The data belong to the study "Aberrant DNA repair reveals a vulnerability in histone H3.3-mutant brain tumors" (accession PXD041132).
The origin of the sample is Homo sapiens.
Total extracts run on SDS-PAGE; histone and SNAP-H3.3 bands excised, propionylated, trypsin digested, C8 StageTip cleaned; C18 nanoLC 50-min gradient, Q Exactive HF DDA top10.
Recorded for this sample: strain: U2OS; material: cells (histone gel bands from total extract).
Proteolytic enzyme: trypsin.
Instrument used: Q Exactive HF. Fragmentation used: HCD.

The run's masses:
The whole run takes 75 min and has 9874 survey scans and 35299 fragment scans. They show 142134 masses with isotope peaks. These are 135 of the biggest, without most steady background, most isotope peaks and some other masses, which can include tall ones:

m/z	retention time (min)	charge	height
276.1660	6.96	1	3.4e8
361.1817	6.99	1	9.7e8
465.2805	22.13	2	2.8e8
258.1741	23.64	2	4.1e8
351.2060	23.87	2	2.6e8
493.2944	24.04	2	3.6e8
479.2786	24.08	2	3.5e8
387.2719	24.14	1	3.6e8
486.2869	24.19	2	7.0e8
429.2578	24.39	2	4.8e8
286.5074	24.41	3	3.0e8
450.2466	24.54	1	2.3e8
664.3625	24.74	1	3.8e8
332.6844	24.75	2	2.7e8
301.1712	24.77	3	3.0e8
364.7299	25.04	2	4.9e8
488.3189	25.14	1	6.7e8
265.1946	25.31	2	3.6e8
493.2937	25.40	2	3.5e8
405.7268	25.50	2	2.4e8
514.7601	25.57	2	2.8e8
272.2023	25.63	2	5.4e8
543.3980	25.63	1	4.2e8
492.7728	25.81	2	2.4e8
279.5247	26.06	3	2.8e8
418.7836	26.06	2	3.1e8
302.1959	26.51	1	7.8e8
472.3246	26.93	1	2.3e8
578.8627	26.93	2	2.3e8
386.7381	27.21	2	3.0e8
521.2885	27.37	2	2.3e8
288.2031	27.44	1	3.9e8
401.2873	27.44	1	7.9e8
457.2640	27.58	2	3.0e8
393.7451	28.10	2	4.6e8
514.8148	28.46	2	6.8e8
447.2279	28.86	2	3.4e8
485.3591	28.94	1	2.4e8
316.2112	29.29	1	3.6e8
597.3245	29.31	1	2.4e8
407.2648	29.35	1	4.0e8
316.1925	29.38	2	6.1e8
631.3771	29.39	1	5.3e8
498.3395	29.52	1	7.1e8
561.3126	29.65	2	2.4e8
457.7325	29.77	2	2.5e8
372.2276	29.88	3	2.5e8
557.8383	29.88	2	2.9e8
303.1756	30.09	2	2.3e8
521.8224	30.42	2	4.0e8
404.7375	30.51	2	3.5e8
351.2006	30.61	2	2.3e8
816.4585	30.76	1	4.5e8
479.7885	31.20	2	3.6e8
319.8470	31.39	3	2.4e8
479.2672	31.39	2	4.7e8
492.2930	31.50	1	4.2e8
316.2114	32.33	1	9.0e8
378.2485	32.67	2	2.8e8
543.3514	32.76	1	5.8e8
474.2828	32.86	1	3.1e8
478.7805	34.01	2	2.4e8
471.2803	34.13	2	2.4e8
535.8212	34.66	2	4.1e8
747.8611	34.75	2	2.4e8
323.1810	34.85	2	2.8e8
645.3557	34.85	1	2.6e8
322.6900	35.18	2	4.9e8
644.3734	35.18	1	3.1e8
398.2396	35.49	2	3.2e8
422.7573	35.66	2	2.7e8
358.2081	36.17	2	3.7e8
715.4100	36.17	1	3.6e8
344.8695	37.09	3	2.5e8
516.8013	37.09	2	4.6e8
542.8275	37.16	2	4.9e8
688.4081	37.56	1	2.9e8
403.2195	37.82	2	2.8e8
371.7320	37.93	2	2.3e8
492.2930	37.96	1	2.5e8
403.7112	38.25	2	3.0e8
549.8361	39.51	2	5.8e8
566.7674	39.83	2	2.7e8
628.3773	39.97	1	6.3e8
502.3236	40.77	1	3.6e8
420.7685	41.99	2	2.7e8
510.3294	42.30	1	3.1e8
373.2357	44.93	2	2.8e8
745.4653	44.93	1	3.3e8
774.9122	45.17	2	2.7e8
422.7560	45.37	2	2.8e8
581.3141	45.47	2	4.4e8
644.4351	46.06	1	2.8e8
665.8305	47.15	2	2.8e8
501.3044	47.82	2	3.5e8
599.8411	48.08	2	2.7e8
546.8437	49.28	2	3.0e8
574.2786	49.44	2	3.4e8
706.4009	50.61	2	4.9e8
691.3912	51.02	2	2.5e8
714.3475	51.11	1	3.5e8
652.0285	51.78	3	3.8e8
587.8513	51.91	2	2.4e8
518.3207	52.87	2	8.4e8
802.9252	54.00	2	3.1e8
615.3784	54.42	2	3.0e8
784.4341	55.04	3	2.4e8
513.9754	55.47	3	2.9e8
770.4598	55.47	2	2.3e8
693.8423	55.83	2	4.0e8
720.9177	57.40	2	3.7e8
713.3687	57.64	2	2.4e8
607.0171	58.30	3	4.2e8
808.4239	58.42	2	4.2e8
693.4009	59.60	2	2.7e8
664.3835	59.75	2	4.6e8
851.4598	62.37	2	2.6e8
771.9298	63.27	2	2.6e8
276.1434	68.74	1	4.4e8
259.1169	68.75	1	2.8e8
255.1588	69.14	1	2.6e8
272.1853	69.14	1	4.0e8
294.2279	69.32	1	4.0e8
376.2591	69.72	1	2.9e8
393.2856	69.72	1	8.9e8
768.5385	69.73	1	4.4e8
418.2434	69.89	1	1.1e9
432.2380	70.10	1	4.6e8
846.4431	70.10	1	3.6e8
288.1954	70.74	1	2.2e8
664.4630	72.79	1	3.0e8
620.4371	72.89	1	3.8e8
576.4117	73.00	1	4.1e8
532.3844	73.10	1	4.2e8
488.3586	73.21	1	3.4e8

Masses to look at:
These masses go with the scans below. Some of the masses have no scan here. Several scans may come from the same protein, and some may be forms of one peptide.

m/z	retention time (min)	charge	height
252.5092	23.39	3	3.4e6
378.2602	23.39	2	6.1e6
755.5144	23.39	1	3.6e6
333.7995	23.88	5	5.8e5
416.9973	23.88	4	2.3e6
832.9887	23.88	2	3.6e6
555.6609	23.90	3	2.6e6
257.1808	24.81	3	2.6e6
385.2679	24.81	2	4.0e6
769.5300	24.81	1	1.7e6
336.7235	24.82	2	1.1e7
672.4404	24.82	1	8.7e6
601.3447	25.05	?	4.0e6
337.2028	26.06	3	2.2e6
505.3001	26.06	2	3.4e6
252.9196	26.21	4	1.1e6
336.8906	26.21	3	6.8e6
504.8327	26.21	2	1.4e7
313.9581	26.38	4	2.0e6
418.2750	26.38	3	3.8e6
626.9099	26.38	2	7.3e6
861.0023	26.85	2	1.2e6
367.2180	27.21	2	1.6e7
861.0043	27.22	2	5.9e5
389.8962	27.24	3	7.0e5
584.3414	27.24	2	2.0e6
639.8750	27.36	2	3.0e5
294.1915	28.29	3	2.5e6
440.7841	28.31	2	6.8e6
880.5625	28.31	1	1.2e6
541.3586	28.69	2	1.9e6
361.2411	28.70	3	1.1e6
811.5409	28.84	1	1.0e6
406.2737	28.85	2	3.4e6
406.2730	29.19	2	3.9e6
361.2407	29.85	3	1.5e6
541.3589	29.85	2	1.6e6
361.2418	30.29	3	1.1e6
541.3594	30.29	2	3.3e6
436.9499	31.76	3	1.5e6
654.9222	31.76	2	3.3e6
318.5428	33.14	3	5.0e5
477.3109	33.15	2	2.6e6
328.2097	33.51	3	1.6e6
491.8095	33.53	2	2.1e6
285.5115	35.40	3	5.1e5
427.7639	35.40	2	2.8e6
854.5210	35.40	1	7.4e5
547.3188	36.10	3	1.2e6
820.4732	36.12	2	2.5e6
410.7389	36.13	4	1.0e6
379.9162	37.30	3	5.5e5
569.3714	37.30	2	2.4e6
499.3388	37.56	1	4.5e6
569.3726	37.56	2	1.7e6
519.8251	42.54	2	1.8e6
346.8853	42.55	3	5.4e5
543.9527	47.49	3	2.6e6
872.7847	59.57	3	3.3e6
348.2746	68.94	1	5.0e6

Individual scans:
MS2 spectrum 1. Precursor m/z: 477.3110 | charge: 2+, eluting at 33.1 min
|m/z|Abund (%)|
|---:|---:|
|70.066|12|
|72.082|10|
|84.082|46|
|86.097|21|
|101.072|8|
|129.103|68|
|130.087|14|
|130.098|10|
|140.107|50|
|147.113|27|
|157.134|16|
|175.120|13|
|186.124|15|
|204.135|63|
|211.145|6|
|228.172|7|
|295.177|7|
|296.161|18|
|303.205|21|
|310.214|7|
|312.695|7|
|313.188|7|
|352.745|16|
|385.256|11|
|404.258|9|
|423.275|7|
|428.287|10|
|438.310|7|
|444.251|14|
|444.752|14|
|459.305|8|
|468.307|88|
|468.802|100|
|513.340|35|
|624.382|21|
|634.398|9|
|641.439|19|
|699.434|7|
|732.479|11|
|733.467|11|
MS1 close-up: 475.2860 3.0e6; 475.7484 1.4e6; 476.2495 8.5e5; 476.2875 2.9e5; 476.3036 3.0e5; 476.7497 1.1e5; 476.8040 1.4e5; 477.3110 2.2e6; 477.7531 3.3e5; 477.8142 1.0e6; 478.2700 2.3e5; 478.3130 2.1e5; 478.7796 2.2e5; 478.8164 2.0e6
What it could be:
1) QK(prop)KPLVGK (0.90)
From: Large ribosomal subunit protein uL4 (RPL4, P36578)
Annotated peaks: precursor-NH3++ 468.802; precursor-H2O++ 468.307; y1-H2O+ 129.103; y2+ 204.135; imm(K-NH3) 84.082; y5+ 513.340; y1+ 147.113; imm(L/I) 86.097; y3+ 303.205; y6+ 641.439; b2-NH3+ 296.161; y2-H2O+ 186.124; y1-NH3+ 130.087; imm(P) 70.066; b6-NH3+ 733.467; b6-H2O+ 732.479; imm(V) 72.082; b5-NH3+ 634.398; b7++ 404.258; a1+ 101.072; b2+ 313.188; b3-H2O+ 423.275; int KPLV 438.310; b2-H2O+ 295.177; int PLV 310.214; int PL 211.145

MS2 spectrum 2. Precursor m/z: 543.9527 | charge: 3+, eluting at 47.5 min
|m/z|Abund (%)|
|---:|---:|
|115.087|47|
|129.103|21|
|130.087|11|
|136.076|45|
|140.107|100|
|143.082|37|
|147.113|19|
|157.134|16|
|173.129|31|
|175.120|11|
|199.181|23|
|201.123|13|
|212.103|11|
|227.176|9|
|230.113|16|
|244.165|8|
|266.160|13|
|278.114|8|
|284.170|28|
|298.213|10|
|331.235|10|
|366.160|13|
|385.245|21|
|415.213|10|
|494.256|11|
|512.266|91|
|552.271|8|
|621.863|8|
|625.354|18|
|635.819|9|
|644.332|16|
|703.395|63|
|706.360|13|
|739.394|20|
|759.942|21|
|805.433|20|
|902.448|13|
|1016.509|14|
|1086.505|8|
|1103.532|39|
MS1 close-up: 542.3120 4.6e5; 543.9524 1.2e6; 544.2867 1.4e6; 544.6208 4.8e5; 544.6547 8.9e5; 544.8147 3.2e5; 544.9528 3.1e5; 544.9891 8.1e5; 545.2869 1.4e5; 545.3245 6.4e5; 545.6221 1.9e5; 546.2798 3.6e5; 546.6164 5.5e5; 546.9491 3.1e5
What it could be:
1) AASLK(prop)SNYNLPMHK (0.90)
From: Large ribosomal subunit protein uL4 (RPL4, P36578)
Annotated peaks: y4+ 512.266; a2+ 115.087; imm(Y) 136.076; y9+ 1103.532; b2+ 143.082; int SL-CO 173.129; y2+ 284.170; y1-H2O+ 129.103; int SLK(prop) 385.245; y6+ 739.394; y1+ 147.113; y5+ 625.354; y10++ 644.332; b3+ 230.113; y8+ 1016.509; int SL 201.123; y2-H2O+ 266.160; int PMH 366.160; y7+ 902.448; b3-H2O+ 212.103; y1-NH3+ 130.087; b9-H2O++ 494.256; int LK(prop) 298.213; y3+ 415.213; y10-NH3++ 635.819; int NY 278.114; y9-NH3+ 1086.505; y9++ 552.271

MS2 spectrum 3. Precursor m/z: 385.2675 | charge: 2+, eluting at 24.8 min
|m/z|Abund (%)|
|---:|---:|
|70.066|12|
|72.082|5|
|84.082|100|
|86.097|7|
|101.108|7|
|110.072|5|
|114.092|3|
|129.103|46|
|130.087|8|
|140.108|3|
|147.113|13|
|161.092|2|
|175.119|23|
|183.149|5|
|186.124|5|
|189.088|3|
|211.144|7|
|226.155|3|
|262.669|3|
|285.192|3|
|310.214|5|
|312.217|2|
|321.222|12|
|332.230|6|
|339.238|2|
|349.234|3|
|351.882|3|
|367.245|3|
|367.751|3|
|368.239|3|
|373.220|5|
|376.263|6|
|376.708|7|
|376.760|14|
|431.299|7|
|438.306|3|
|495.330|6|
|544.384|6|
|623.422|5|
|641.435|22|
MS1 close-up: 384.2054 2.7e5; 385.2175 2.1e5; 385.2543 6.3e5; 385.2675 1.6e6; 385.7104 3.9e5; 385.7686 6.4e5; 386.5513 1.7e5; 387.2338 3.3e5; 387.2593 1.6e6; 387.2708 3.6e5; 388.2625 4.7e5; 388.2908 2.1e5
What it could be:
1) KPLVGKK (0.99)
From: Large ribosomal subunit protein uL4 (RPL4, P36578)
Annotated peaks: imm(K-NH3) 84.082; y1-H2O+ 129.103; y6+ 641.435; precursor-NH3++ 376.760; y1+ 147.113; imm(P) 70.066; y6++ 321.222; y1-NH3+ 130.087; imm(L/I) 86.097; a1+ 101.108; b4-NH3++ 211.144; y4+ 431.299; precursor-H2O++ 376.263; b5+ 495.330; y3+ 332.230; y5+ 544.384; imm(V) 72.082; int GK 186.124; int PLV 310.214; b6+ 623.422; b4+ 438.306; b2+ 226.155; int VGK 285.192; b6++ 312.217; b3+ 339.238

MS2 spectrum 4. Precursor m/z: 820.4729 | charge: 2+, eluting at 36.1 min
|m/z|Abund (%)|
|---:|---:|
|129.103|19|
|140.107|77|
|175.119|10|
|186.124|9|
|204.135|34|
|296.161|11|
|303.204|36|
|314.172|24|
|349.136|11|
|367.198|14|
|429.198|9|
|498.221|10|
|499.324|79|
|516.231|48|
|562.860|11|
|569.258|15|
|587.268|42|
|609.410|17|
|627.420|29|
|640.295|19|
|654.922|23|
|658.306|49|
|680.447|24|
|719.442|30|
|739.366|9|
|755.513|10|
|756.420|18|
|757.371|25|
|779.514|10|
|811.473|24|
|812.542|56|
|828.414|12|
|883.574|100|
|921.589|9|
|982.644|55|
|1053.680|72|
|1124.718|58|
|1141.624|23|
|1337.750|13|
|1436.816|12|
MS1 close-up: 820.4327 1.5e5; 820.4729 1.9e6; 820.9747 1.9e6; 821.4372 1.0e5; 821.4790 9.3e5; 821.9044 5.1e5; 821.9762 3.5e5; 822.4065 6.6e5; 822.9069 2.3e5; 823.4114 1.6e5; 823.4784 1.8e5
What it could be:
1) SDEK(prop)AAVAGKKPVVGK (0.90)
From: Large ribosomal subunit protein uL4 (RPL4, P36578)
Annotated peaks: y9+ 883.574; y5+ 499.324; y11+ 1053.680; y12+ 1124.718; y8+ 812.542; y10+ 982.644; b6+ 658.306; b4+ 516.231; b5+ 587.268; y3+ 303.204; y2+ 204.135; y14++ 719.442; y6+ 627.420; b7+ 757.371; precursor-H2O++ 811.473; int EK(prop) 314.172; b11+ 1141.624; y13++ 654.922; y1-H2O+ 129.103; b6-H2O+ 640.295; b5-H2O+ 569.258; b13+ 1337.750; b8+ 828.414; b14+ 1436.816; int EK(prop)-H2O 296.161; y12++ 562.860; y7+ 755.513; b4-H2O+ 498.221; int DEK(prop) 429.198; b7-H2O+ 739.366; y2-H2O+ 186.124

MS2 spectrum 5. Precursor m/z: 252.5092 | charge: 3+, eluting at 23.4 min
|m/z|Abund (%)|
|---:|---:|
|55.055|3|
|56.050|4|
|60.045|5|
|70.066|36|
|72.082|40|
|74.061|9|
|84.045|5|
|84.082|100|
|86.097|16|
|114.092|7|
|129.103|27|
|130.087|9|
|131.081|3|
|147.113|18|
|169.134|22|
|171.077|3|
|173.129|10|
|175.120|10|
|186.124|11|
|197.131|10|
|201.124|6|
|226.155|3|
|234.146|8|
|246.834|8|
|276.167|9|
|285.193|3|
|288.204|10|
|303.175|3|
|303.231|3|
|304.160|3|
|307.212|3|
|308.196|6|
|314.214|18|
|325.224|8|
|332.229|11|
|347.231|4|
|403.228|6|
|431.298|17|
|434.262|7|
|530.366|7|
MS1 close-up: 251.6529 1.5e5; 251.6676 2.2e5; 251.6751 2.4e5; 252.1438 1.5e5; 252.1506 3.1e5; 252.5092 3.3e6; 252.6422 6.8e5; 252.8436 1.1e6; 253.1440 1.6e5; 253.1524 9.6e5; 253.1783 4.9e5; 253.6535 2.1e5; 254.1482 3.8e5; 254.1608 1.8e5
What it could be:
1) KPVVGKK (0.99)
From: Large ribosomal subunit protein uL4 (RPL4, P36578)
Annotated peaks: imm(K-NH3) 84.082; imm(V) 72.082; imm(P) 70.066; y1-H2O+ 129.103; y6++ 314.214; y1+ 147.113; y4+ 431.298; y3+ 332.229; y1++ 74.061; y1-NH3+ 130.087; precursor-NH3+++ 246.834; b3+ 325.224; y5+ 530.366; b3-NH3+ 308.196; b2+ 226.155; b3-H2O+ 307.212; int VGK 285.193

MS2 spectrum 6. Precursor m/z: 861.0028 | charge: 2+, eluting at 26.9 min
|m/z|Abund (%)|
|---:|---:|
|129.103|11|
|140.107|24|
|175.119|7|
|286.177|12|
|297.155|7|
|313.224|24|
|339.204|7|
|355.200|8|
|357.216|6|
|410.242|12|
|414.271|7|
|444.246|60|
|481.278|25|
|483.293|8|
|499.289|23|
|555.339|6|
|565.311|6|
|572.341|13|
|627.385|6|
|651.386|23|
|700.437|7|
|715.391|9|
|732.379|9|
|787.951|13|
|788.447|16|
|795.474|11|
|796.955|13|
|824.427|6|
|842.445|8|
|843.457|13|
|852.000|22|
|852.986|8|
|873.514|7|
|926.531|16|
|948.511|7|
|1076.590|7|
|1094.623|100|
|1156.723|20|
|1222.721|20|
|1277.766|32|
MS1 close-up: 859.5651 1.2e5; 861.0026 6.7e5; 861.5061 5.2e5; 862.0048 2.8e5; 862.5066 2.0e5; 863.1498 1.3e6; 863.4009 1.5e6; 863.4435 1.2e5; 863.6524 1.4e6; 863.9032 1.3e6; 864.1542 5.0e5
What it could be:
1) AAATK(prop)KPAPEKKPAEK (0.40)
From: Large ribosomal subunit protein uL4 (RPL4, P36578), if the peptide is right
Annotated peaks: y10+ 1094.623; y4+ 444.246; b12+ 1277.766; b5-H2O+ 481.278; int K(prop)K 313.224; int PAPEKK 651.386; b5+ 499.289; precursor-H2O++ 852.000; y11+ 1222.721; y8+ 926.531; b15++ iso1 788.447; b15++ 787.951; y5+ 572.341; int TK(prop) 286.177; b8+ 795.474; y1-H2O+ 129.103; int PEK 355.200; int PEKK 483.293; int ATK(prop)-H2O 339.204; int TK(prop)K 414.271; y6+ 700.437; b4-H2O+ 297.155; int ATK(prop) 357.216; b6+ 627.385

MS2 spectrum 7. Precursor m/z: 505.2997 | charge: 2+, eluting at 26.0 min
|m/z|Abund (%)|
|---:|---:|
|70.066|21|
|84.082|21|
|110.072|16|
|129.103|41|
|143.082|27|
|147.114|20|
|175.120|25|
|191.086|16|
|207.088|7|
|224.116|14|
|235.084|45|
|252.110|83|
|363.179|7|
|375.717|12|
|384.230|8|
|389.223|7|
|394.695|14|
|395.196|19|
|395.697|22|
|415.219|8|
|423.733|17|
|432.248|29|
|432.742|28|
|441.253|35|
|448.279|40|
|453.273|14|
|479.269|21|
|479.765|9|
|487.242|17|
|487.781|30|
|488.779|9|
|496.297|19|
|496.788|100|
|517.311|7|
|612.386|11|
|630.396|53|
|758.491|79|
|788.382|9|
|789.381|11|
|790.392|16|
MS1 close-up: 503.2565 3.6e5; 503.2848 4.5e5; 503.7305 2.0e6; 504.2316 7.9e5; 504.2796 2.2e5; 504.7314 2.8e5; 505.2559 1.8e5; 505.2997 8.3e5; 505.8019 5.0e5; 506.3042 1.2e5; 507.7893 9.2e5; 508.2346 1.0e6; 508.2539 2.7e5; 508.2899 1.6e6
What it could be:
1) NHKLRVDK (0.99)
From: Large ribosomal subunit protein uL4 (RPL4, P36578)
Annotated peaks: precursor-NH3++ 496.788; b2+ 252.110; y6+ 758.491; y5+ 630.396; b2-NH3+ 235.084; y1-H2O+ 129.103; y7++ 448.279; b7++ 432.248; imm(K-NH3) 84.082; y1+ 147.114; precursor-H2O++ 496.297; b7-NH3++ 423.733; imm(H) 110.072; a2+ 224.116; y5-H2O+ 612.386; y4+ 517.311; b3-NH3+ 363.179

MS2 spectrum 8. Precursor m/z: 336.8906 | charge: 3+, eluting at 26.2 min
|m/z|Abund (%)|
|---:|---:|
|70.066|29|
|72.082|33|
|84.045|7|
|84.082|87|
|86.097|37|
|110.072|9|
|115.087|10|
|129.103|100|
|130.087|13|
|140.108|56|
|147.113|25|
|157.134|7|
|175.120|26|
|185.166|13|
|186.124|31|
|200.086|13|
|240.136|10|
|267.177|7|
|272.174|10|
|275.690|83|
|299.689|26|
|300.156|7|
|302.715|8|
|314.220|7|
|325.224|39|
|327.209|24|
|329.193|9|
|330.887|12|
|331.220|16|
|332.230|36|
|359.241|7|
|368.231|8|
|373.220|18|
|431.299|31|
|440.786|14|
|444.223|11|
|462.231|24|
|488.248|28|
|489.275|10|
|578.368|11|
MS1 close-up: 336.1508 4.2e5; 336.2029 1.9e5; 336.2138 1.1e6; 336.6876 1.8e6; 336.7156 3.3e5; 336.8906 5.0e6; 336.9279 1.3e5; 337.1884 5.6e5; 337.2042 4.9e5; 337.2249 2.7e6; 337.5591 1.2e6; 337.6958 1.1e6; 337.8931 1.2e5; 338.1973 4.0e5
Compared with scan 3, the neutral mass is about 239.13 Da heavier. The peaks in common include that scan's y1+, y3+ and y4+. Shifted by that mass: that scan's b3+ to 578.368 (b5+ here).
What it could be:
1) (pyro)-QKKPLVGKK (0.99)
From: Large ribosomal subunit protein uL4 (RPL4, P36578)
Annotated peaks: y1-H2O+ 129.103; imm(K-NH3) 84.082; imm(L/I) 86.097; y3+ 332.230; imm(V) 72.082; y4+ 431.299; imm(P) 70.066; y1+ 147.113; precursor-NH3+++ 331.220; y1-NH3+ 130.087; precursor-H2O+++ 330.887; b5+ 578.368; b2+ 240.136; b3+ 368.231; a1+ 84.045; y3-H2O+ 314.220

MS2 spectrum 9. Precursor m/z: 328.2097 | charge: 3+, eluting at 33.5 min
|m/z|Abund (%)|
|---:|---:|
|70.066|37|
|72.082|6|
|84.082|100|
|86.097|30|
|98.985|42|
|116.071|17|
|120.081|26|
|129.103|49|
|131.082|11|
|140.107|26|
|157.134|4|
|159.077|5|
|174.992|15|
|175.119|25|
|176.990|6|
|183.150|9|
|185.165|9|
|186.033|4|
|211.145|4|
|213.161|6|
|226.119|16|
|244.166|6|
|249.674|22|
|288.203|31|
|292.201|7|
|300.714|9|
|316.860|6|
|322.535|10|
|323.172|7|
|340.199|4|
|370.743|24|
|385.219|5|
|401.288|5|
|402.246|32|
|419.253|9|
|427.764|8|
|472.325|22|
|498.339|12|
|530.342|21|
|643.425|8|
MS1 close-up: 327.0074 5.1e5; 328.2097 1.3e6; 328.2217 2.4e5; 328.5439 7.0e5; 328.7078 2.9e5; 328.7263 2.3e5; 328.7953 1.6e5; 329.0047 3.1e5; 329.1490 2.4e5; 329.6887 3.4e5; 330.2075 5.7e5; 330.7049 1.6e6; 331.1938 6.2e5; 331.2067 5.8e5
What it could be:
1) KNPLKNLR (0.99)
From: Large ribosomal subunit protein uL4 (RPL4, P36578)
Annotated peaks: imm(K-NH3) 84.082; imm(P) 70.066; y3+ 402.246; y2+ 288.203; imm(L/I) 86.097; y1+ 175.119; y6++ 370.743; y4+ 530.342; b2-NH3+ 226.119; precursor-NH3+++ 322.535; y7-NH3++ 419.253; y5+ 643.425; y7++ 427.764; b3-NH3+ 323.172; y3-NH3+ 385.219; b3+ 340.199

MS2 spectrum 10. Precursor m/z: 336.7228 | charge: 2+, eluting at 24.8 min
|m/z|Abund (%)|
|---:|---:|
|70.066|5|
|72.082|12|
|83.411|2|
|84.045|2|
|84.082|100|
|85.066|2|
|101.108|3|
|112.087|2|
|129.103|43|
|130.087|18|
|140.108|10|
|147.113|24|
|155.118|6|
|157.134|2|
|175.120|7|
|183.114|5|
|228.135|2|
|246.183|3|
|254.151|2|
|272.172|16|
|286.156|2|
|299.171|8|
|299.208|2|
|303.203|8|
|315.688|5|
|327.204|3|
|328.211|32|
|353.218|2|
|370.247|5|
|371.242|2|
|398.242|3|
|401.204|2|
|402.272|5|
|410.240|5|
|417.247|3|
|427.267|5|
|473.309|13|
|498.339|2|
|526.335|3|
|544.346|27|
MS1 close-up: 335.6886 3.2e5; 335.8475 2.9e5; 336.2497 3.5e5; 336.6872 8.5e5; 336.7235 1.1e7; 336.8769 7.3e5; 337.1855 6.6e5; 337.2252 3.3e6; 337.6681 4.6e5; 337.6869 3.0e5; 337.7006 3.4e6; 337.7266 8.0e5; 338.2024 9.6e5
What it could be:
1) KAAVGVK (0.99)
From: Large ribosomal subunit protein uL4 (RPL4, P36578)
Annotated peaks: imm(K-NH3) 84.082; y1-H2O+ 129.103; precursor-NH3++ 328.211; y6+ 544.346; y1+ 147.113; y1-NH3+ 130.087; y5+ 473.309; imm(V) 72.082; y3+ 303.203; int AAVG 299.171; b5-NH3+ 410.240; b5+ 427.267; y4+ 402.272; b2-NH3+ 183.114; b4+ 370.247; a1+ 101.108; b6+ 526.335; int AVGV 327.204; y2+ 246.183; int AVG 228.135; b4-NH3+ 353.218; a6+ 498.339; b3-NH3+ 254.151

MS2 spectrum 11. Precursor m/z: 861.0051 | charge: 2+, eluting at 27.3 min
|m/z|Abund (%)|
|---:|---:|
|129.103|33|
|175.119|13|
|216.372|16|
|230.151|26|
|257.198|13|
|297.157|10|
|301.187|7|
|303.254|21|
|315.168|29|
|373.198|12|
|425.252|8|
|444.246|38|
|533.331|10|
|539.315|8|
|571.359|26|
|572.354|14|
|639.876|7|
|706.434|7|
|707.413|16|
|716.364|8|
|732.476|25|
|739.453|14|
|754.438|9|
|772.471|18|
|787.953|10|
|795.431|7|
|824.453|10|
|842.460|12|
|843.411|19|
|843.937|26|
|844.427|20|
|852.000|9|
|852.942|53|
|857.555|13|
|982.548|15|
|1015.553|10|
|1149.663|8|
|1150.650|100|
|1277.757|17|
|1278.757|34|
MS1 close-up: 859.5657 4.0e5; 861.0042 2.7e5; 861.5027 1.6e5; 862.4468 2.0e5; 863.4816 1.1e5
What it could be:
1) AAATKKPAPEK(prop)KPAEK (0.80)
2) AAATKKPAPEKK(prop)PAEK (0.05)
Too few site-determining ions to place the modification firmly.
From: Large ribosomal subunit protein uL4 (RPL4, P36578)
Annotated peaks under the best match: y10+ 1150.650; y4+ 444.246; y11+ 1278.757; y1-H2O+ 129.103; b4+ 315.168; b6+ 571.359; int TK 230.151; b12+ 1277.757; int PAPEK(prop)K 707.413; y8+ 982.548; b8+ 739.453; int KK 257.198; b4-H2O+ 297.157; b15++ 787.953; precursor-H2O++ 852.000; y13++ 754.438; b5-H2O+ 425.252; b11+ 1149.663; y11++ 639.876; int ATK 301.187

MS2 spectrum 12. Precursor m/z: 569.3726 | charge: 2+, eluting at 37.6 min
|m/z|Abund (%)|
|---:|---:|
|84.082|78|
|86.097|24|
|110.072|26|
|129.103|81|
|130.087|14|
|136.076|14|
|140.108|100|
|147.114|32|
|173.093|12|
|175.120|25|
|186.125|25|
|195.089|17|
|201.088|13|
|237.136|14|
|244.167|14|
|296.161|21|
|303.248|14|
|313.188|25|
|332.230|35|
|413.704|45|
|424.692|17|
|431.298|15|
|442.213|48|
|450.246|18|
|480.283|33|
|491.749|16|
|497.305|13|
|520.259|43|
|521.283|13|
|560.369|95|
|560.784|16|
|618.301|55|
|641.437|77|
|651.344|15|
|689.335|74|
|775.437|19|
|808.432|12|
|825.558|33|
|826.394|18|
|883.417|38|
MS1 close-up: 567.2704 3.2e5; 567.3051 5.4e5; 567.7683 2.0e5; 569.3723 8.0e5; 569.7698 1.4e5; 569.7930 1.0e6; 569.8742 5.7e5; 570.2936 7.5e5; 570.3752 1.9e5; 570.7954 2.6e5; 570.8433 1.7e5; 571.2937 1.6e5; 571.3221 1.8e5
Compared with scan 1, the neutral mass is about 184.12 Da heavier. Shared peaks include that scan's b2+ and y1+. Moved by the same mass: that scan's y6+ to 825.558 (y7+ here).
What it could be:
1) QK(prop)K(prop)PLVGKK (0.90)
From: Large ribosomal subunit protein uL4 (RPL4, P36578)
Annotated peaks: precursor-H2O++ 560.369; y1-H2O+ 129.103; imm(K-NH3) 84.082; y6+ 641.437; y3+ 332.230; b3-NH3+ 480.283; y7+ 825.558; y1+ 147.114; b2+ 313.188; imm(L/I) 86.097; b2-NH3+ 296.161; y4+ 431.298; y1-NH3+ 130.087; b3+ 497.305

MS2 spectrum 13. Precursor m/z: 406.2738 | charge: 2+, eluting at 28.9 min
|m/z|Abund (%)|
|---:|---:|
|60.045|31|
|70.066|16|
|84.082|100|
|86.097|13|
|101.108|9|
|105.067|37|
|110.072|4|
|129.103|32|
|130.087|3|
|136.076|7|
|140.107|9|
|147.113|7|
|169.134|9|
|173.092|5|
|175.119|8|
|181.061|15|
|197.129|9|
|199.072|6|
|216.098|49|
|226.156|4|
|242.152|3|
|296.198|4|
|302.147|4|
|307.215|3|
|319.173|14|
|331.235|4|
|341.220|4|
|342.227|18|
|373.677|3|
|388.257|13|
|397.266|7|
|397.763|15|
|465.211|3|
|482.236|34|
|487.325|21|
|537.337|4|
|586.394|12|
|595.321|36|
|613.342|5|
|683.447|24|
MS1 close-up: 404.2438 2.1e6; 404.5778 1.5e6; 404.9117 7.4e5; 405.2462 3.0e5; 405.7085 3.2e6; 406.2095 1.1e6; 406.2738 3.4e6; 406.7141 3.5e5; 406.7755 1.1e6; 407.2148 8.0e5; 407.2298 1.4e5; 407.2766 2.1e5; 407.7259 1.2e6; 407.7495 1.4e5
Compared with scan 5, the neutral mass is about 56.03 Da heavier. The peaks in common include scan 5's b2+ and y1+. Moved by the same mass, divided by the ion's charge: that scan's y3+ to 388.257, y4+ to 487.325, y5+ to 586.394, y6++ to 342.227.
What it could be:
1) KPVVGK(prop)K (0.90)
From: Large ribosomal subunit protein uL4 (RPL4, P36578)
Annotated peaks: imm(K-NH3) 84.082; y1-H2O+ 129.103; y6+ 683.447; y4+ 487.325; y6++ 342.227; imm(P) 70.066; precursor-NH3++ 397.763; y3+ 388.257; y5+ 586.394; a1+ 101.108; y1+ 147.113; precursor-H2O++ 397.266; b2+ 226.156; int PVV 296.198; int VGK(prop) 341.220; y2+ 331.235; b3-H2O+ 307.215; y1-NH3+ 130.087

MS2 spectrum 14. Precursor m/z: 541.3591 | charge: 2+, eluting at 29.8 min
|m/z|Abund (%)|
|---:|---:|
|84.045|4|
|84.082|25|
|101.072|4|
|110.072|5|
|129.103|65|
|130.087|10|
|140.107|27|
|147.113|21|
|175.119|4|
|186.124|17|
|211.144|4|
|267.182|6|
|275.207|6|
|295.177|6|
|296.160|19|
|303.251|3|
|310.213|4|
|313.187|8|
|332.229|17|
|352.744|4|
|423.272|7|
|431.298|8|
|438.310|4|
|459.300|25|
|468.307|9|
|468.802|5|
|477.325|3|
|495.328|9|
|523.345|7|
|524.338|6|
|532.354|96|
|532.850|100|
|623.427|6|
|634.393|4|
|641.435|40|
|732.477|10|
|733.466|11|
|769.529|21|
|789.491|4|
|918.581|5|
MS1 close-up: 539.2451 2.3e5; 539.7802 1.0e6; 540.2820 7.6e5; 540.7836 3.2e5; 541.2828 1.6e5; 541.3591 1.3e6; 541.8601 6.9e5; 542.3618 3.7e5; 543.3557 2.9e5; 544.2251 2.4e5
Relative to scan 12, the neutral mass is about 56.03 Da lighter. The peaks in common include that scan's b2+, y1+, y3+, y4+ and y6+. Moved by the same mass: scan 12's y7+ to 769.529.
What it could be:
1) QK(prop)KPLVGKK (0.90)
From: Large ribosomal subunit protein uL4 (RPL4, P36578)
Annotated peaks: precursor-NH3++ 532.850; precursor-H2O++ 532.354; y1-H2O+ 129.103; y6+ 641.435; imm(K-NH3) 84.082; b8-H2O++ 459.300; y7+ 769.529; y1+ 147.113; b2-NH3+ 296.160; y3+ 332.229; int GK 186.124; b6-NH3+ 733.466; b6-H2O+ 732.477; y1-NH3+ 130.087; int PLVGK 495.328; b8++ 468.307; b2+ 313.187; y4+ 431.298; b3-H2O+ 423.272; b2-H2O+ 295.177; y2+ 275.207; b8-NH3+ 918.581; int PLV 310.213; int KPLV 438.310; b7-H2O+ 789.491; b5-NH3+ 634.393; a1+ 101.072; imm(Q-NH3) 84.045; int PL 211.144; y8++ 477.325

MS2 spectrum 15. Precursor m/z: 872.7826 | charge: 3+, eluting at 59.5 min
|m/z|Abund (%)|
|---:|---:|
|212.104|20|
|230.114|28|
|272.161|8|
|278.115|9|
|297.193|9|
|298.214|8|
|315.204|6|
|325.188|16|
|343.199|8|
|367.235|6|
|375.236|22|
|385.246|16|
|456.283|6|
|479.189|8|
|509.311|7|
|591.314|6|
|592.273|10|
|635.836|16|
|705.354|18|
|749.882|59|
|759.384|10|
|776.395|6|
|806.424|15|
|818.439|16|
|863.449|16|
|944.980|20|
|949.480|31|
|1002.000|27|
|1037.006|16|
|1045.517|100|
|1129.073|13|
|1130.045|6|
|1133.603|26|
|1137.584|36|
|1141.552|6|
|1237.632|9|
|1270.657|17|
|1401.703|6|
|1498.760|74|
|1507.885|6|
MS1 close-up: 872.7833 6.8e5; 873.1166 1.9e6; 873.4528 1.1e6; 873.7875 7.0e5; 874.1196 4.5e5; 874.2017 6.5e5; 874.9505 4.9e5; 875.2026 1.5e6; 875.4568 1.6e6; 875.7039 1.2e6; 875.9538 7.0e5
Against scan 2, the neutral mass is about 986.49 Da heavier. The peaks in common include that scan's b3+. Shifted by that mass, divided by the ion's charge: scan 2's y1+ to 1133.603 (y9+ here), y2+ to 1270.657 (y10+ here), y3+ to 1401.703 (y11+ here), y4+ to 1498.760 (y12+ here), y9++ to 1045.517 (y17++ here).
What it could be:
1) AASLK(prop)SNYNLPMHK(prop)MINTDLSR (0.90)
From: Large ribosomal subunit protein uL4 (RPL4, P36578)
Annotated peaks: y17++ 1045.517; y12+ 1498.760; y12++ 749.882; y18++ 1137.584; y8+ 949.480; b3+ 230.114; y16++ 1002.000; y9+ 1133.603; y3+ 375.236; y15++ 944.980; b3-H2O+ 212.104; y6+ 705.354; y10+ 1270.657; y10++ 635.836; b4-H2O+ 325.188; y17-NH3++ 1037.006; y14++ 863.449; y7+ 818.439; int SLK(prop) 385.246; y13++ 806.424; y18-NH3++ 1129.073; int NY 278.115; y20++ 1237.632; int LK(prop) 298.214; int K(prop)S 272.161; b4+ 343.199; int SNYN 479.189; b5-H2O+ 509.311; y5+ 591.314; int ASLK(prop) 456.283; y11+ 1401.703; a4+ 315.204; int SLK(prop)-H2O 367.235

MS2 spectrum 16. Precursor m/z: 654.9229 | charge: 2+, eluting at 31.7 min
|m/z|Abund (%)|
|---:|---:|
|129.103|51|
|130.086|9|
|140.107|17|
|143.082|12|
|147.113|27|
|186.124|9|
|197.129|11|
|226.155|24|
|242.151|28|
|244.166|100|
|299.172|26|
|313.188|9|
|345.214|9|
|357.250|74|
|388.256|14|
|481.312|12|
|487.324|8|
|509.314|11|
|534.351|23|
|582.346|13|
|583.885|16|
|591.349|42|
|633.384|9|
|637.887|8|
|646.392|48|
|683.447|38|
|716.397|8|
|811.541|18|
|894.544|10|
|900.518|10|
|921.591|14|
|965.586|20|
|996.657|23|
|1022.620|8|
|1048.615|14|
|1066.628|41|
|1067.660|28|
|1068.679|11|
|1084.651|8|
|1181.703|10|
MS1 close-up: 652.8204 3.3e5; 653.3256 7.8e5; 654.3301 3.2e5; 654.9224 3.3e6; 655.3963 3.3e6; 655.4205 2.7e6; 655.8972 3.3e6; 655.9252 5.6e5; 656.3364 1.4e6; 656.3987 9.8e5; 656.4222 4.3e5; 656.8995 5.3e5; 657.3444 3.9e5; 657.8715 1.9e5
Relative to scan 13, the neutral mass is about 497.30 Da heavier. The peaks in common include scan 13's y1+, y3+, y4+ and y6+.
What it could be:
1) AAVAGKKPVVGK(prop)K (0.85)
From: Large ribosomal subunit protein uL4 (RPL4, P36578)
Annotated peaks: y1-H2O+ 129.103; y6+ 683.447; b3+ 242.151; y1+ 147.113; int AVAG 299.172; y10++ 534.351; y9+ 996.657; y7+ 811.541; y11++ 583.885; y3+ 388.256; b10+ 921.591; b2+ 143.082; y1-NH3+ 130.086; b4+ 313.188; y4+ 487.324

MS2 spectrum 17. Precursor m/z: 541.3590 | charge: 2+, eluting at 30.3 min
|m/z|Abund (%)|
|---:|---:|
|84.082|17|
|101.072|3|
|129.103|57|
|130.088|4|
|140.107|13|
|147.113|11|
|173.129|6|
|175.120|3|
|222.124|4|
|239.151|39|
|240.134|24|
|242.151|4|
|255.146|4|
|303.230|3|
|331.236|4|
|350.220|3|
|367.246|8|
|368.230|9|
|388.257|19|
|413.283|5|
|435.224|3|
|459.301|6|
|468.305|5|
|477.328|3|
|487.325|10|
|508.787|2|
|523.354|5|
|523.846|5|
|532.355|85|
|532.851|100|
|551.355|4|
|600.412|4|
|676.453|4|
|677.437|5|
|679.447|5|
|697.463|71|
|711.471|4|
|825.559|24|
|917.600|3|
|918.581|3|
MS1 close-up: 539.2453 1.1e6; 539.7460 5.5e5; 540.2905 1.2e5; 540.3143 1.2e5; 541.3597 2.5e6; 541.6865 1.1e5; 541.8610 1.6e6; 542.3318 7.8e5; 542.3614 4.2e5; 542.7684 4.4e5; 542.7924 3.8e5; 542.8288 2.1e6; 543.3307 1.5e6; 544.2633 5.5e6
The same precursor as scan 14 and at about the same time. A modification may sit on another residue here, which would move the fragments between the two sites. Shared peaks include scan 14's b8++, y1+ and y8++.
What it could be:
1) QKKPLVGK(prop)K (0.90)
From: Large ribosomal subunit protein uL4 (RPL4, P36578)
Annotated peaks: precursor-NH3++ 532.851; precursor-H2O++ 532.355; y6+ 697.463; y1-H2O+ 129.103; b2-H2O+ 239.151; b2-NH3+ 240.134; y7+ 825.559; y3+ 388.257; imm(K-NH3) 84.082; y1+ 147.113; y4+ 487.325; b3-NH3+ 368.230; b3-H2O+ 367.246; b8-H2O++ 459.301; y7++ 413.283; b6-NH3+ 677.437; b8++ 468.305; int PLVGK(prop) 551.355; y5+ 600.412; y2+ 331.236; b6-H2O+ 676.453; y1-NH3+ 130.088; int GK(prop) 242.151; b8-NH3+ 918.581; b8-H2O+ 917.600; y8++ 477.328; a1+ 101.072

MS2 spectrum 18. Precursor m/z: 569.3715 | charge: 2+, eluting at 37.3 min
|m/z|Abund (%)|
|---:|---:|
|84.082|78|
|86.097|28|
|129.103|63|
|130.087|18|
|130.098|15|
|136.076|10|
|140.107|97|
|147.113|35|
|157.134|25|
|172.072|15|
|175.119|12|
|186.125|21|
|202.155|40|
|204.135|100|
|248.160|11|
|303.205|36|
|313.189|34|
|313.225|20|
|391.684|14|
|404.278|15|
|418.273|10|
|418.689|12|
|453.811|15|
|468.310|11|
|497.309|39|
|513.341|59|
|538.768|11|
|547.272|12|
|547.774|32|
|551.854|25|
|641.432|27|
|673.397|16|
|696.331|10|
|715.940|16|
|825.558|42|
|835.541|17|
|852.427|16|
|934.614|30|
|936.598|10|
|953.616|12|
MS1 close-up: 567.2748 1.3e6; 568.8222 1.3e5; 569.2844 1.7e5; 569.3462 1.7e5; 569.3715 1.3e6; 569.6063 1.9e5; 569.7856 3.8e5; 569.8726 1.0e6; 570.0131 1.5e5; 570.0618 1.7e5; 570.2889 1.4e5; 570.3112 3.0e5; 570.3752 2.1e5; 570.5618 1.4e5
Relative to scan 1, the neutral mass is about 184.12 Da heavier. Shared peaks include that scan's y1+, y2+, y3+, y5+ and y6+. Moved by the same mass: scan 1's b2+ to 497.309 (b3+ here).
What it could be:
1) K(prop)QK(prop)KPLVGK (0.85)
From: Large ribosomal subunit protein uL4 (RPL4, P36578)
Annotated peaks: y2+ 204.135; imm(K-NH3) 84.082; y1-H2O+ 129.103; y5+ 513.341; y7+ 825.558; b3+ 497.309; y3+ 303.205; y1+ 147.113; b2+ 313.189; b7+ 934.614; imm(L/I) 86.097; y6+ 641.432; a1+ 157.134; y2-H2O+ 186.125; int K(prop)K 313.225; y1-NH3+ 130.087; b6+ 835.541; y8+ 953.616; y8-NH3+ 936.598; b6++ 418.273

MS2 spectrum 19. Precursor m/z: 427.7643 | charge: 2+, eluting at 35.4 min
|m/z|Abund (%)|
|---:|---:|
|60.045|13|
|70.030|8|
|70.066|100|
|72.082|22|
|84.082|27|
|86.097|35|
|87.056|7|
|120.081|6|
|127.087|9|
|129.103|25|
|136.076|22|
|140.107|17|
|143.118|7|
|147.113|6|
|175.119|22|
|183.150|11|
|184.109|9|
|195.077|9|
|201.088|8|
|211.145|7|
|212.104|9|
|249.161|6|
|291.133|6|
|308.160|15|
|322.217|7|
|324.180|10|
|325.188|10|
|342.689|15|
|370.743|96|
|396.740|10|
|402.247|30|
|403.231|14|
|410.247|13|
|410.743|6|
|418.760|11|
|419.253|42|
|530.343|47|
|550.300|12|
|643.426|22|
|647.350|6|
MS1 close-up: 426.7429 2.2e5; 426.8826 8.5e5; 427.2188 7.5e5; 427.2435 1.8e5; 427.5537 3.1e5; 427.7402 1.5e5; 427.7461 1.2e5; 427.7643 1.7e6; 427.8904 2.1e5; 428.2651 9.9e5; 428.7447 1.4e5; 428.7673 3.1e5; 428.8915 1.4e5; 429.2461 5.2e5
Relative to scan 9, this peptide measures about 128.09 Da lighter. Recurring here: that scan's y1+, y3+, y4+, y5+ and y6++. Shifted by that mass: scan 9's b3+ to 212.104 (b2+ here).
What it could be:
1) NPLKNLR (0.99)
From: Large ribosomal subunit protein uL4 (RPL4, P36578) (or a close relative)
Annotated peaks: imm(P) 70.066; y6++ 370.743; y4+ 530.343; precursor-NH3++ 419.253; imm(L/I) 86.097; y3+ 402.247; imm(K-NH3) 84.082; y1+ 175.119; y5+ 643.426; b3-NH3+ 308.160; b5-NH3+ 550.300; int PL-CO 183.150; precursor-H2O++ 418.760; b3+ 325.188; b2+ 212.104; a2+ 184.109; b2-NH3+ 195.077; y5++ 322.217; a1+ 87.056; int PL 211.145

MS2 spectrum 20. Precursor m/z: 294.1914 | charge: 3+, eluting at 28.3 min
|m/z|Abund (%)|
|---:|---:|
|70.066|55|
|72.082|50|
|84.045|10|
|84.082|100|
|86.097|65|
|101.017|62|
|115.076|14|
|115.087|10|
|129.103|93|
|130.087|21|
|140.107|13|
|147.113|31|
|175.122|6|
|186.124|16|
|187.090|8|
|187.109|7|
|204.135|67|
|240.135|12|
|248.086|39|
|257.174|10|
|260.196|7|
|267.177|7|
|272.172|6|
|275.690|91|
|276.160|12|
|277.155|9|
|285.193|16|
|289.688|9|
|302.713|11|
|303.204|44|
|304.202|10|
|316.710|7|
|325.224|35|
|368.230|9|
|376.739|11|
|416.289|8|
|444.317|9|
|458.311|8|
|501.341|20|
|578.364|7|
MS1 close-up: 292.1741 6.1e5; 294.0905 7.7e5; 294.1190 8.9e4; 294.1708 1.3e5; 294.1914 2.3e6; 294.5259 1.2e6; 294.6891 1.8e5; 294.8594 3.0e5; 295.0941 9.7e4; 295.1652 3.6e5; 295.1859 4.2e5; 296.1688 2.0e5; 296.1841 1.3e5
Relative to scan 8, the neutral mass is about 128.10 Da lighter. Shared peaks include scan 8's b2+, b3+, b5+ and y1+. Shifted by that mass: that scan's y3+ to 204.135 (y2+ here), y4+ to 303.204 (y3+ here).
What it could be:
1) (pyro)-QKKPLVGK (0.99)
From: Large ribosomal subunit protein uL4 (RPL4, P36578)
Annotated peaks: imm(K-NH3) 84.082; y1-H2O+ 129.103; y2+ 204.135; imm(L/I) 86.097; imm(P) 70.066; imm(V) 72.082; y3+ 303.204; y1+ 147.113; y1-NH3+ 130.087; y2-H2O+ 186.124; y3-H2O+ 285.193; b2+ 240.135; y5++ 257.174; a1+ 84.045; b5++ 289.688; b3+ 368.230; y4+ 416.289; b5+ 578.364; y2-NH3+ 187.109

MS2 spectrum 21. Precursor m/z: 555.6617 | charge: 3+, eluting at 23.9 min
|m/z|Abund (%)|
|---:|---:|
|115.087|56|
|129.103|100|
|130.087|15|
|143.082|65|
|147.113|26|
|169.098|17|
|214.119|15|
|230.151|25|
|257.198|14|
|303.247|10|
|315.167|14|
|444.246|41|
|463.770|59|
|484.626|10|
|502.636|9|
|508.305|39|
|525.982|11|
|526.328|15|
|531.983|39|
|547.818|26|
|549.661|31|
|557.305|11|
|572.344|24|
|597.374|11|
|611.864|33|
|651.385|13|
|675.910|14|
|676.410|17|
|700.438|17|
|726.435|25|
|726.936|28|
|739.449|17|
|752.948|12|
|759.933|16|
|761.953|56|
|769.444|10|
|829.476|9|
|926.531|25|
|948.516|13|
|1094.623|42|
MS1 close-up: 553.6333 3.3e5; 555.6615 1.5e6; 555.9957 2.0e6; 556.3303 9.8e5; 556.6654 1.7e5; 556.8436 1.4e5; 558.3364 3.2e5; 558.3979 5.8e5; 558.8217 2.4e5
What it could be:
1) AAATKKPAPEKKPAEK (0.99)
From: Large ribosomal subunit protein uL4 (RPL4, P36578)
Annotated peaks: y1-H2O+ 129.103; b2+ 143.082; y8++ 463.770; y14++ 761.953; a2+ 115.087; y10+ 1094.623; y4+ 444.246; y15+++ 531.983; y14+++ 508.305; y11++ 611.864; precursor-H2O+++ 549.661; y13++ iso1 726.936; y1+ 147.113; y10++ 547.818; y13++ 726.435; int TK 230.151; y8+ 926.531; y5+ 572.344; int PA 169.098; y12++ iso1 676.410; y6+ 700.438; b8+ 739.449; b15++ 759.933; y1-NH3+ 130.087; b3+ 214.119; y12++ 675.910; b4+ 315.167; int KK 257.198; b7-NH3+ 651.385; b10-NH3+ 948.516; y14-H2O++ 752.948; y13+++ 484.626; y7+ 829.476

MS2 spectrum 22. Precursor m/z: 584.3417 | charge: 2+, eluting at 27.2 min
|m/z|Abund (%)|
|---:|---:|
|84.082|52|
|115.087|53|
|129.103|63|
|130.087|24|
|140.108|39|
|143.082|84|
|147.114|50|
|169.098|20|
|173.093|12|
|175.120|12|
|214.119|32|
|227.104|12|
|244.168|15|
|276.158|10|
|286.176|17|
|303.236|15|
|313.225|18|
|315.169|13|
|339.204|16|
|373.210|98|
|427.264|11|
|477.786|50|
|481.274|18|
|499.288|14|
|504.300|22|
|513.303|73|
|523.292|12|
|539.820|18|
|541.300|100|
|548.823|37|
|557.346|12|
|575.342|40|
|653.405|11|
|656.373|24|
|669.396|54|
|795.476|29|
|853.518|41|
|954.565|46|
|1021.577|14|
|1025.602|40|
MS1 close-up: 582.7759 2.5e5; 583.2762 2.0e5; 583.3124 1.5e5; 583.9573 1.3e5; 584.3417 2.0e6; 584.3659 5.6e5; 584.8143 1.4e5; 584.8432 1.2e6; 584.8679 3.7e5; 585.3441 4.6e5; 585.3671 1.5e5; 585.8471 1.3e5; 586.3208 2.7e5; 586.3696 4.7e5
Against scan 21, the neutral mass is about 497.29 Da lighter. Recurring here: scan 21's b2+, b3+, b4+ and y1+. Moved by the same mass, divided by the ion's charge: that scan's y12++ to 427.264 (y7++ here), y13++ to 477.786 (y8++ here), y14++ to 513.303 (y9++ here).
What it could be:
1) AAATK(prop)KPAPEK (0.90)
From: Large ribosomal subunit protein uL4 (RPL4, P36578)
Annotated peaks: y5+ 541.300; y3+ 373.210; b2+ 143.082; y9++ 513.303; y1-H2O+ 129.103; y6+ 669.396; a2+ 115.087; imm(K-NH3) 84.082; y8++ 477.786; y1+ 147.114; y8+ 954.565; y7+ 853.518; y9+ 1025.602; precursor-H2O++ 575.342; y10++ 548.823; b3+ 214.119; b8+ 795.476; y1-NH3+ 130.087; y9-H2O++ 504.300; int PA 169.098; b5-H2O+ 481.274; y10-H2O++ 539.820; int K(prop)K 313.225; int TK(prop) 286.176; b5+ 499.288; b10+ 1021.577; b4+ 315.169; y5-H2O+ 523.292; int AT 173.093; int PE 227.104; y7++ 427.264; y2+ 276.158

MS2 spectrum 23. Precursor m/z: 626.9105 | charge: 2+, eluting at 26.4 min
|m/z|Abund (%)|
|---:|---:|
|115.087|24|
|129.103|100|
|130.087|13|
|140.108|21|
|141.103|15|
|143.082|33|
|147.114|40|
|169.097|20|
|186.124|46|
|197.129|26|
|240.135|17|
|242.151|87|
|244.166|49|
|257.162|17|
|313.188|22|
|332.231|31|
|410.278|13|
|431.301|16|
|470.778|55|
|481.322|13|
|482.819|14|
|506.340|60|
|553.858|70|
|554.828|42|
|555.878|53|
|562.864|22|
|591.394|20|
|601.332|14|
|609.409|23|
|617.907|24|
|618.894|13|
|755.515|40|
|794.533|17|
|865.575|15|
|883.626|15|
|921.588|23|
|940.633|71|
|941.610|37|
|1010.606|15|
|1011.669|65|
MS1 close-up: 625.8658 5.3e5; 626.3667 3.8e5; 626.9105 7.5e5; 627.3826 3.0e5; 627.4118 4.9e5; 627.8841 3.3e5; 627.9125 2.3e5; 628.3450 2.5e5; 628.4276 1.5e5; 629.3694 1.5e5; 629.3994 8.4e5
Against scan 16, the neutral mass is about 56.02 Da lighter. Recurring here: scan 16's b2+, b3+, b4+, b10+ and y1+. Moved by the same mass, divided by the ion's charge: scan 16's y3+ to 332.231, y4+ to 431.301, y7+ to 755.515, y9+ to 940.633, y10++ to 506.340.
What it could be:
1) AAVAGKKPVVGKK (0.99)
From: Large ribosomal subunit protein uL4 (RPL4, P36578)
Annotated peaks: y1-H2O+ 129.103; b3+ 242.151; y9+ 940.633; b12++ 553.858; y10+ 1011.669; y10++ 506.340; y11++ 555.878; int GK 186.124; y7+ 755.515; y1+ 147.114; b2+ 143.082; y3+ 332.231; int PV 197.129; a2+ 115.087; precursor-H2O++ 617.907; b10+ 921.588; b4+ 313.188; y12++ 591.394; int AGK 257.162; y4+ 431.301; y1-NH3+ 130.087

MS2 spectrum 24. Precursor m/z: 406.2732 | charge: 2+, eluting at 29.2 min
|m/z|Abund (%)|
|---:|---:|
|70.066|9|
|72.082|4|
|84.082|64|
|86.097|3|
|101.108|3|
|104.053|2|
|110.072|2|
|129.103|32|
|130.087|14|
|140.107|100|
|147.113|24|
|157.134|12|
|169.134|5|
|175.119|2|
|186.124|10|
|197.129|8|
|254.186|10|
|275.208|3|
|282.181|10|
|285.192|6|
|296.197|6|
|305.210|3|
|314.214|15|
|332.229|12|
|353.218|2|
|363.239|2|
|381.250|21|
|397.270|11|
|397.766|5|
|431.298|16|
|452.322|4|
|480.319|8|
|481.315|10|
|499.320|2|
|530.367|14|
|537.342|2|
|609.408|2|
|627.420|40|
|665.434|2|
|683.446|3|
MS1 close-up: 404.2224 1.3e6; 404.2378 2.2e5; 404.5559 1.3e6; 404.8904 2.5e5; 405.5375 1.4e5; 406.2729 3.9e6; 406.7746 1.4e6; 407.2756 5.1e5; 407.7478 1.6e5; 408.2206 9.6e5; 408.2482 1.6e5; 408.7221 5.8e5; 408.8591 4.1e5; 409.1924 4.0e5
Against scan 5, this peptide measures about 56.03 Da heavier. Shared peaks include scan 5's y1+, y3+, y4+, y5+ and y6++. Shifted by that mass: scan 5's b2+ to 282.181, b3+ to 381.250.
What it could be:
1) K(prop)PVVGKK (0.55)
2) (prop)-KPVVGKK (0.35)
Too few site-determining ions to place the modification firmly.
From: Large ribosomal subunit protein uL4 (RPL4, P36578)
Annotated peaks under the best match: imm(K-NH3) 84.082; y6+ 627.420; y1-H2O+ 129.103; y1+ 147.113; b3+ 381.250; y4+ 431.298; y6++ 314.214; y5+ 530.367; y1-NH3+ 130.087; a1+ 157.134; y3+ 332.229; precursor-H2O++ 397.270; b2+ 282.181; int PVVGK 481.315; int GK 186.124; a2+ 254.186; imm(P) 70.066; b4+ 480.319; int PV 197.129; int PVV 296.197; int VGK 285.192; int PV-CO 169.134; imm(V) 72.082; a4+ 452.322; y2+ 275.208; imm(K) 101.108; b5+ 537.342; b6+ 665.434; b3-H2O+ 363.239; int PVVG 353.218

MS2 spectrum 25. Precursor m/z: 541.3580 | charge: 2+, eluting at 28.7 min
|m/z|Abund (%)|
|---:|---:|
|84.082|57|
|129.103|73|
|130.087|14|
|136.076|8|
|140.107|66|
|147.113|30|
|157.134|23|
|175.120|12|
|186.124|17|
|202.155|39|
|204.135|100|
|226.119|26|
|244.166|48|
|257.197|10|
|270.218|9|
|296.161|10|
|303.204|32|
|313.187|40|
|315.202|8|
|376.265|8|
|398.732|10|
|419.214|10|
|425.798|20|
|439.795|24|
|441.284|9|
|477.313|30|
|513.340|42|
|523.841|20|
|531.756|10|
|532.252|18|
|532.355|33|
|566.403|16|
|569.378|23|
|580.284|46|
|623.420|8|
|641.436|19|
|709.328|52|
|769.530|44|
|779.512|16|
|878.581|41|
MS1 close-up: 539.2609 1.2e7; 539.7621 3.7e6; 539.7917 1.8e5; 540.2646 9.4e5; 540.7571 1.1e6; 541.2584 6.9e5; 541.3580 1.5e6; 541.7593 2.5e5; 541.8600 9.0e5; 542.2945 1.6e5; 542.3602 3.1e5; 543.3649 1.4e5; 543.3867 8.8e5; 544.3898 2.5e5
Relative to scan 18, this peptide measures about 56.03 Da lighter. Shared peaks include scan 18's b2+, y1+, y2+, y3+, y5+ and y6+. Shifted by that mass: that scan's b3+ to 441.284, b6+ to 779.512, b7+ to 878.581, y7+ to 769.530.
What it could be:
1) K(prop)QKKPLVGK (0.85)
From: Large ribosomal subunit protein uL4 (RPL4, P36578)
Annotated peaks: y2+ 204.135; y1-H2O+ 129.103; imm(K-NH3) 84.082; y7+ 769.530; y5+ 513.340; b7+ 878.581; b2+ 313.187; precursor-H2O++ 532.355; y3+ 303.204; y1+ 147.113; b7++ 439.795; b4+ 569.378; a1+ 157.134; y6+ 641.436; y2-H2O+ 186.124; b6+ 779.512; y1-NH3+ 130.087; int KK 257.197; b2-NH3+ 296.161; b3+ 441.284

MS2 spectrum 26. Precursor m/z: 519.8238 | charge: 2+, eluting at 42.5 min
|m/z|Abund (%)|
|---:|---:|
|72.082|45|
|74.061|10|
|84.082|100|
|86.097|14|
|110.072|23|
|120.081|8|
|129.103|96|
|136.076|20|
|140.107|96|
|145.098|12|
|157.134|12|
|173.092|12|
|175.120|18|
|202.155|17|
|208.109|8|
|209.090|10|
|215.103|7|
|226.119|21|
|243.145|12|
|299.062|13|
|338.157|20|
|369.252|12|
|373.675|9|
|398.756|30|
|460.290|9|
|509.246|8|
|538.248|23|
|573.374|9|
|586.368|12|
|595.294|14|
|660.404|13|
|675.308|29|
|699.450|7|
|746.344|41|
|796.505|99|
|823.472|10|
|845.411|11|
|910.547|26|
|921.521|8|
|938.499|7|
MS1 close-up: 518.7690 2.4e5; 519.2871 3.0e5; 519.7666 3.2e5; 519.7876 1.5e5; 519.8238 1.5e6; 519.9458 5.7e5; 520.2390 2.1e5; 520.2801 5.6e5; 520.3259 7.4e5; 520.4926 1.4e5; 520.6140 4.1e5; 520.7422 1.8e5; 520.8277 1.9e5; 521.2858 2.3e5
Against scan 9, this peptide measures about 56.03 Da heavier. Shared peaks include that scan's y1+. Shifted by that mass, divided by the ion's charge: that scan's y4+ to 586.368, y5+ to 699.450, y6++ to 398.756.
What it could be:
1) KNPLK(prop)NLR (0.90)
From: Large ribosomal subunit protein uL4 (RPL4, P36578)
Annotated peaks: imm(K-NH3) 84.082; y6+ 796.505; y6++ 398.756; y7+ 910.547; b2-NH3+ 226.119; y1+ 175.120; imm(L/I) 86.097; b2+ 243.145; y4+ 586.368; y5+ 699.450

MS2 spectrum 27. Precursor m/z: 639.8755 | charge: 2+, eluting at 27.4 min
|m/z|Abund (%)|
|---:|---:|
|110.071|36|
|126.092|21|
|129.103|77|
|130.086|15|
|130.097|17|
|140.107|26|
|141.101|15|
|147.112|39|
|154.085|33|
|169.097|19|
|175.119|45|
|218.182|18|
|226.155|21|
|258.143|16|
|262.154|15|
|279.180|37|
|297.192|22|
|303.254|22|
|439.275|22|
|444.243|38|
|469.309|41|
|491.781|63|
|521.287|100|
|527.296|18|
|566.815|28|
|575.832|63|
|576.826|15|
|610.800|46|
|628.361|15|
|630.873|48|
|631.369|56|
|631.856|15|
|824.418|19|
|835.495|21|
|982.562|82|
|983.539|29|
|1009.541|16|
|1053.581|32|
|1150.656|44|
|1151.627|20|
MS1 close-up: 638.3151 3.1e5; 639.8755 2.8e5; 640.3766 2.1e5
Compared with scan 21, this peptide measures about 386.23 Da lighter. Shared peaks include scan 21's y1+ and y4+. Shifted by that mass, divided by the ion's charge: scan 21's b15++ to 566.815 (b10++ here).
What it could be:
1) KPAPEKK(prop)PAEK (0.90)
From: Large ribosomal subunit protein uL4 (RPL4, P36578)
Annotated peaks: y8+ 982.562; y1-H2O+ 129.103; y8++ 491.781; y10++ 575.832; precursor-NH3++ 631.369; precursor-H2O++ 630.873; y10+ 1150.656; y1+ 147.112; y4+ 444.243; b3-H2O+ 279.180; y9+ 1053.581; b10++ 566.815; b3+ 297.192; b7+ 835.495; b2+ 226.155; int PA 169.097; y9++ 527.296; y2-H2O+ 258.143; y5+ 628.361; y1-NH3+ 130.086; int PA-CO 141.101

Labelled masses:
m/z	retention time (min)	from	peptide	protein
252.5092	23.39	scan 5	KPVVGKK	RPL4
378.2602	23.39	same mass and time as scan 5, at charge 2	KPVVGKK	RPL4
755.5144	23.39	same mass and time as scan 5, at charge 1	KPVVGKK	RPL4
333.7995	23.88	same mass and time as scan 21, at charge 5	AAATKKPAPEKKPAEK	RPL4
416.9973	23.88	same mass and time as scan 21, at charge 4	AAATKKPAPEKKPAEK	RPL4
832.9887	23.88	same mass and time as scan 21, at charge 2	AAATKKPAPEKKPAEK	RPL4
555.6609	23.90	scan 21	AAATKKPAPEKKPAEK	RPL4
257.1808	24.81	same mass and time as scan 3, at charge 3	KPLVGKK	RPL4
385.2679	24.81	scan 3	KPLVGKK	RPL4
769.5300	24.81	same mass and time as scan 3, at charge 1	KPLVGKK	RPL4
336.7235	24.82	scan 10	KAAVGVK	RPL4
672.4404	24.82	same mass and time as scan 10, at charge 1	KAAVGVK	RPL4
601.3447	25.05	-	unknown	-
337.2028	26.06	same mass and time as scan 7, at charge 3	NHKLRVDK	RPL4
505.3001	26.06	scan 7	NHKLRVDK	RPL4
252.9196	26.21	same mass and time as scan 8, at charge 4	(pyro)-QKKPLVGKK	RPL4
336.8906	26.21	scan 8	(pyro)-QKKPLVGKK	RPL4
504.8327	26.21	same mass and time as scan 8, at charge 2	(pyro)-QKKPLVGKK	RPL4
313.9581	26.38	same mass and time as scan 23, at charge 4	AAVAGKKPVVGKK	RPL4
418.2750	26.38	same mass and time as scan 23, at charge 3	AAVAGKKPVVGKK	RPL4
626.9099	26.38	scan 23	AAVAGKKPVVGKK	RPL4
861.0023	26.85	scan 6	AAATK(prop)KPAPEKKPAEK (only a guess)	RPL4, if the peptide is right
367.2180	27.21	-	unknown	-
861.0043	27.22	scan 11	AAATKKPAPEK(prop)KPAEK (site uncertain)	RPL4
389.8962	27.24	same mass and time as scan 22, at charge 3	AAATK(prop)KPAPEK	RPL4
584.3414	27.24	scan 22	AAATK(prop)KPAPEK	RPL4
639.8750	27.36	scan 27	KPAPEKK(prop)PAEK	RPL4
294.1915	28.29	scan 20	(pyro)-QKKPLVGK	RPL4
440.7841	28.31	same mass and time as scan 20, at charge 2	(pyro)-QKKPLVGK	RPL4
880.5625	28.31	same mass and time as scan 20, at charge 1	(pyro)-QKKPLVGK	RPL4
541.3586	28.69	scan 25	K(prop)QKKPLVGK	RPL4
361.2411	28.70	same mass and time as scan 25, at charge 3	K(prop)QKKPLVGK	RPL4
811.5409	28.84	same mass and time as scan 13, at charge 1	KPVVGK(prop)K	RPL4
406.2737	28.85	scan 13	KPVVGK(prop)K	RPL4
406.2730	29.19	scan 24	K(prop)PVVGKK (site uncertain)	RPL4
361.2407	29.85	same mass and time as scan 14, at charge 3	QK(prop)KPLVGKK	RPL4
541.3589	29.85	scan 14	QK(prop)KPLVGKK	RPL4
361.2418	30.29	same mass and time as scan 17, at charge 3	QKKPLVGK(prop)K	RPL4
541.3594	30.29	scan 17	QKKPLVGK(prop)K	RPL4
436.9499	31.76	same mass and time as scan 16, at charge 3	AAVAGKKPVVGK(prop)K	RPL4
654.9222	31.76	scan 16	AAVAGKKPVVGK(prop)K	RPL4
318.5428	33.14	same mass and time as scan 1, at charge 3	QK(prop)KPLVGK	RPL4
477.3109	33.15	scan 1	QK(prop)KPLVGK	RPL4
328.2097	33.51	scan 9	KNPLKNLR	RPL4
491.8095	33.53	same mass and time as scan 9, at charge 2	KNPLKNLR	RPL4
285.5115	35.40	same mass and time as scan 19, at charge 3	NPLKNLR	RPL4 (or a close relative)
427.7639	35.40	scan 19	NPLKNLR	RPL4 (or a close relative)
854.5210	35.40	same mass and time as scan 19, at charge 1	NPLKNLR	RPL4 (or a close relative)
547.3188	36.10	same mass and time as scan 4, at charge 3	SDEK(prop)AAVAGKKPVVGK	RPL4
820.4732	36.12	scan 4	SDEK(prop)AAVAGKKPVVGK	RPL4
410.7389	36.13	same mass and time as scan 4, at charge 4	SDEK(prop)AAVAGKKPVVGK	RPL4
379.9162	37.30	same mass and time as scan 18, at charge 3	K(prop)QK(prop)KPLVGK	RPL4
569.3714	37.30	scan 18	K(prop)QK(prop)KPLVGK	RPL4
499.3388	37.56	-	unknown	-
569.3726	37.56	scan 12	QK(prop)K(prop)PLVGKK	RPL4
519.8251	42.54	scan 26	KNPLK(prop)NLR	RPL4
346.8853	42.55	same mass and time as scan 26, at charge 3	KNPLK(prop)NLR	RPL4
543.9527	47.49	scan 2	AASLK(prop)SNYNLPMHK	RPL4
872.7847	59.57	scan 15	AASLK(prop)SNYNLPMHK(prop)MINTDLSR	RPL4
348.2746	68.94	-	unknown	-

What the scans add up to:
- Scans 1, 2, 3, 4, 5, 7, 8, 9, 10, 11, 12, 13, 14, 15, 16, 17, 18, 19, 20, 21, 22, 23, 24, 25, 26 and 27: 16 peptides of Large ribosomal subunit protein uL4 (RPL4, P36578). These scans cover residues 270-291, 316-323, 346-353, 365-381 and 384-416 of its 427 residues. 1 of the peptides could also come from a close relative. Scan 6 may belong here too.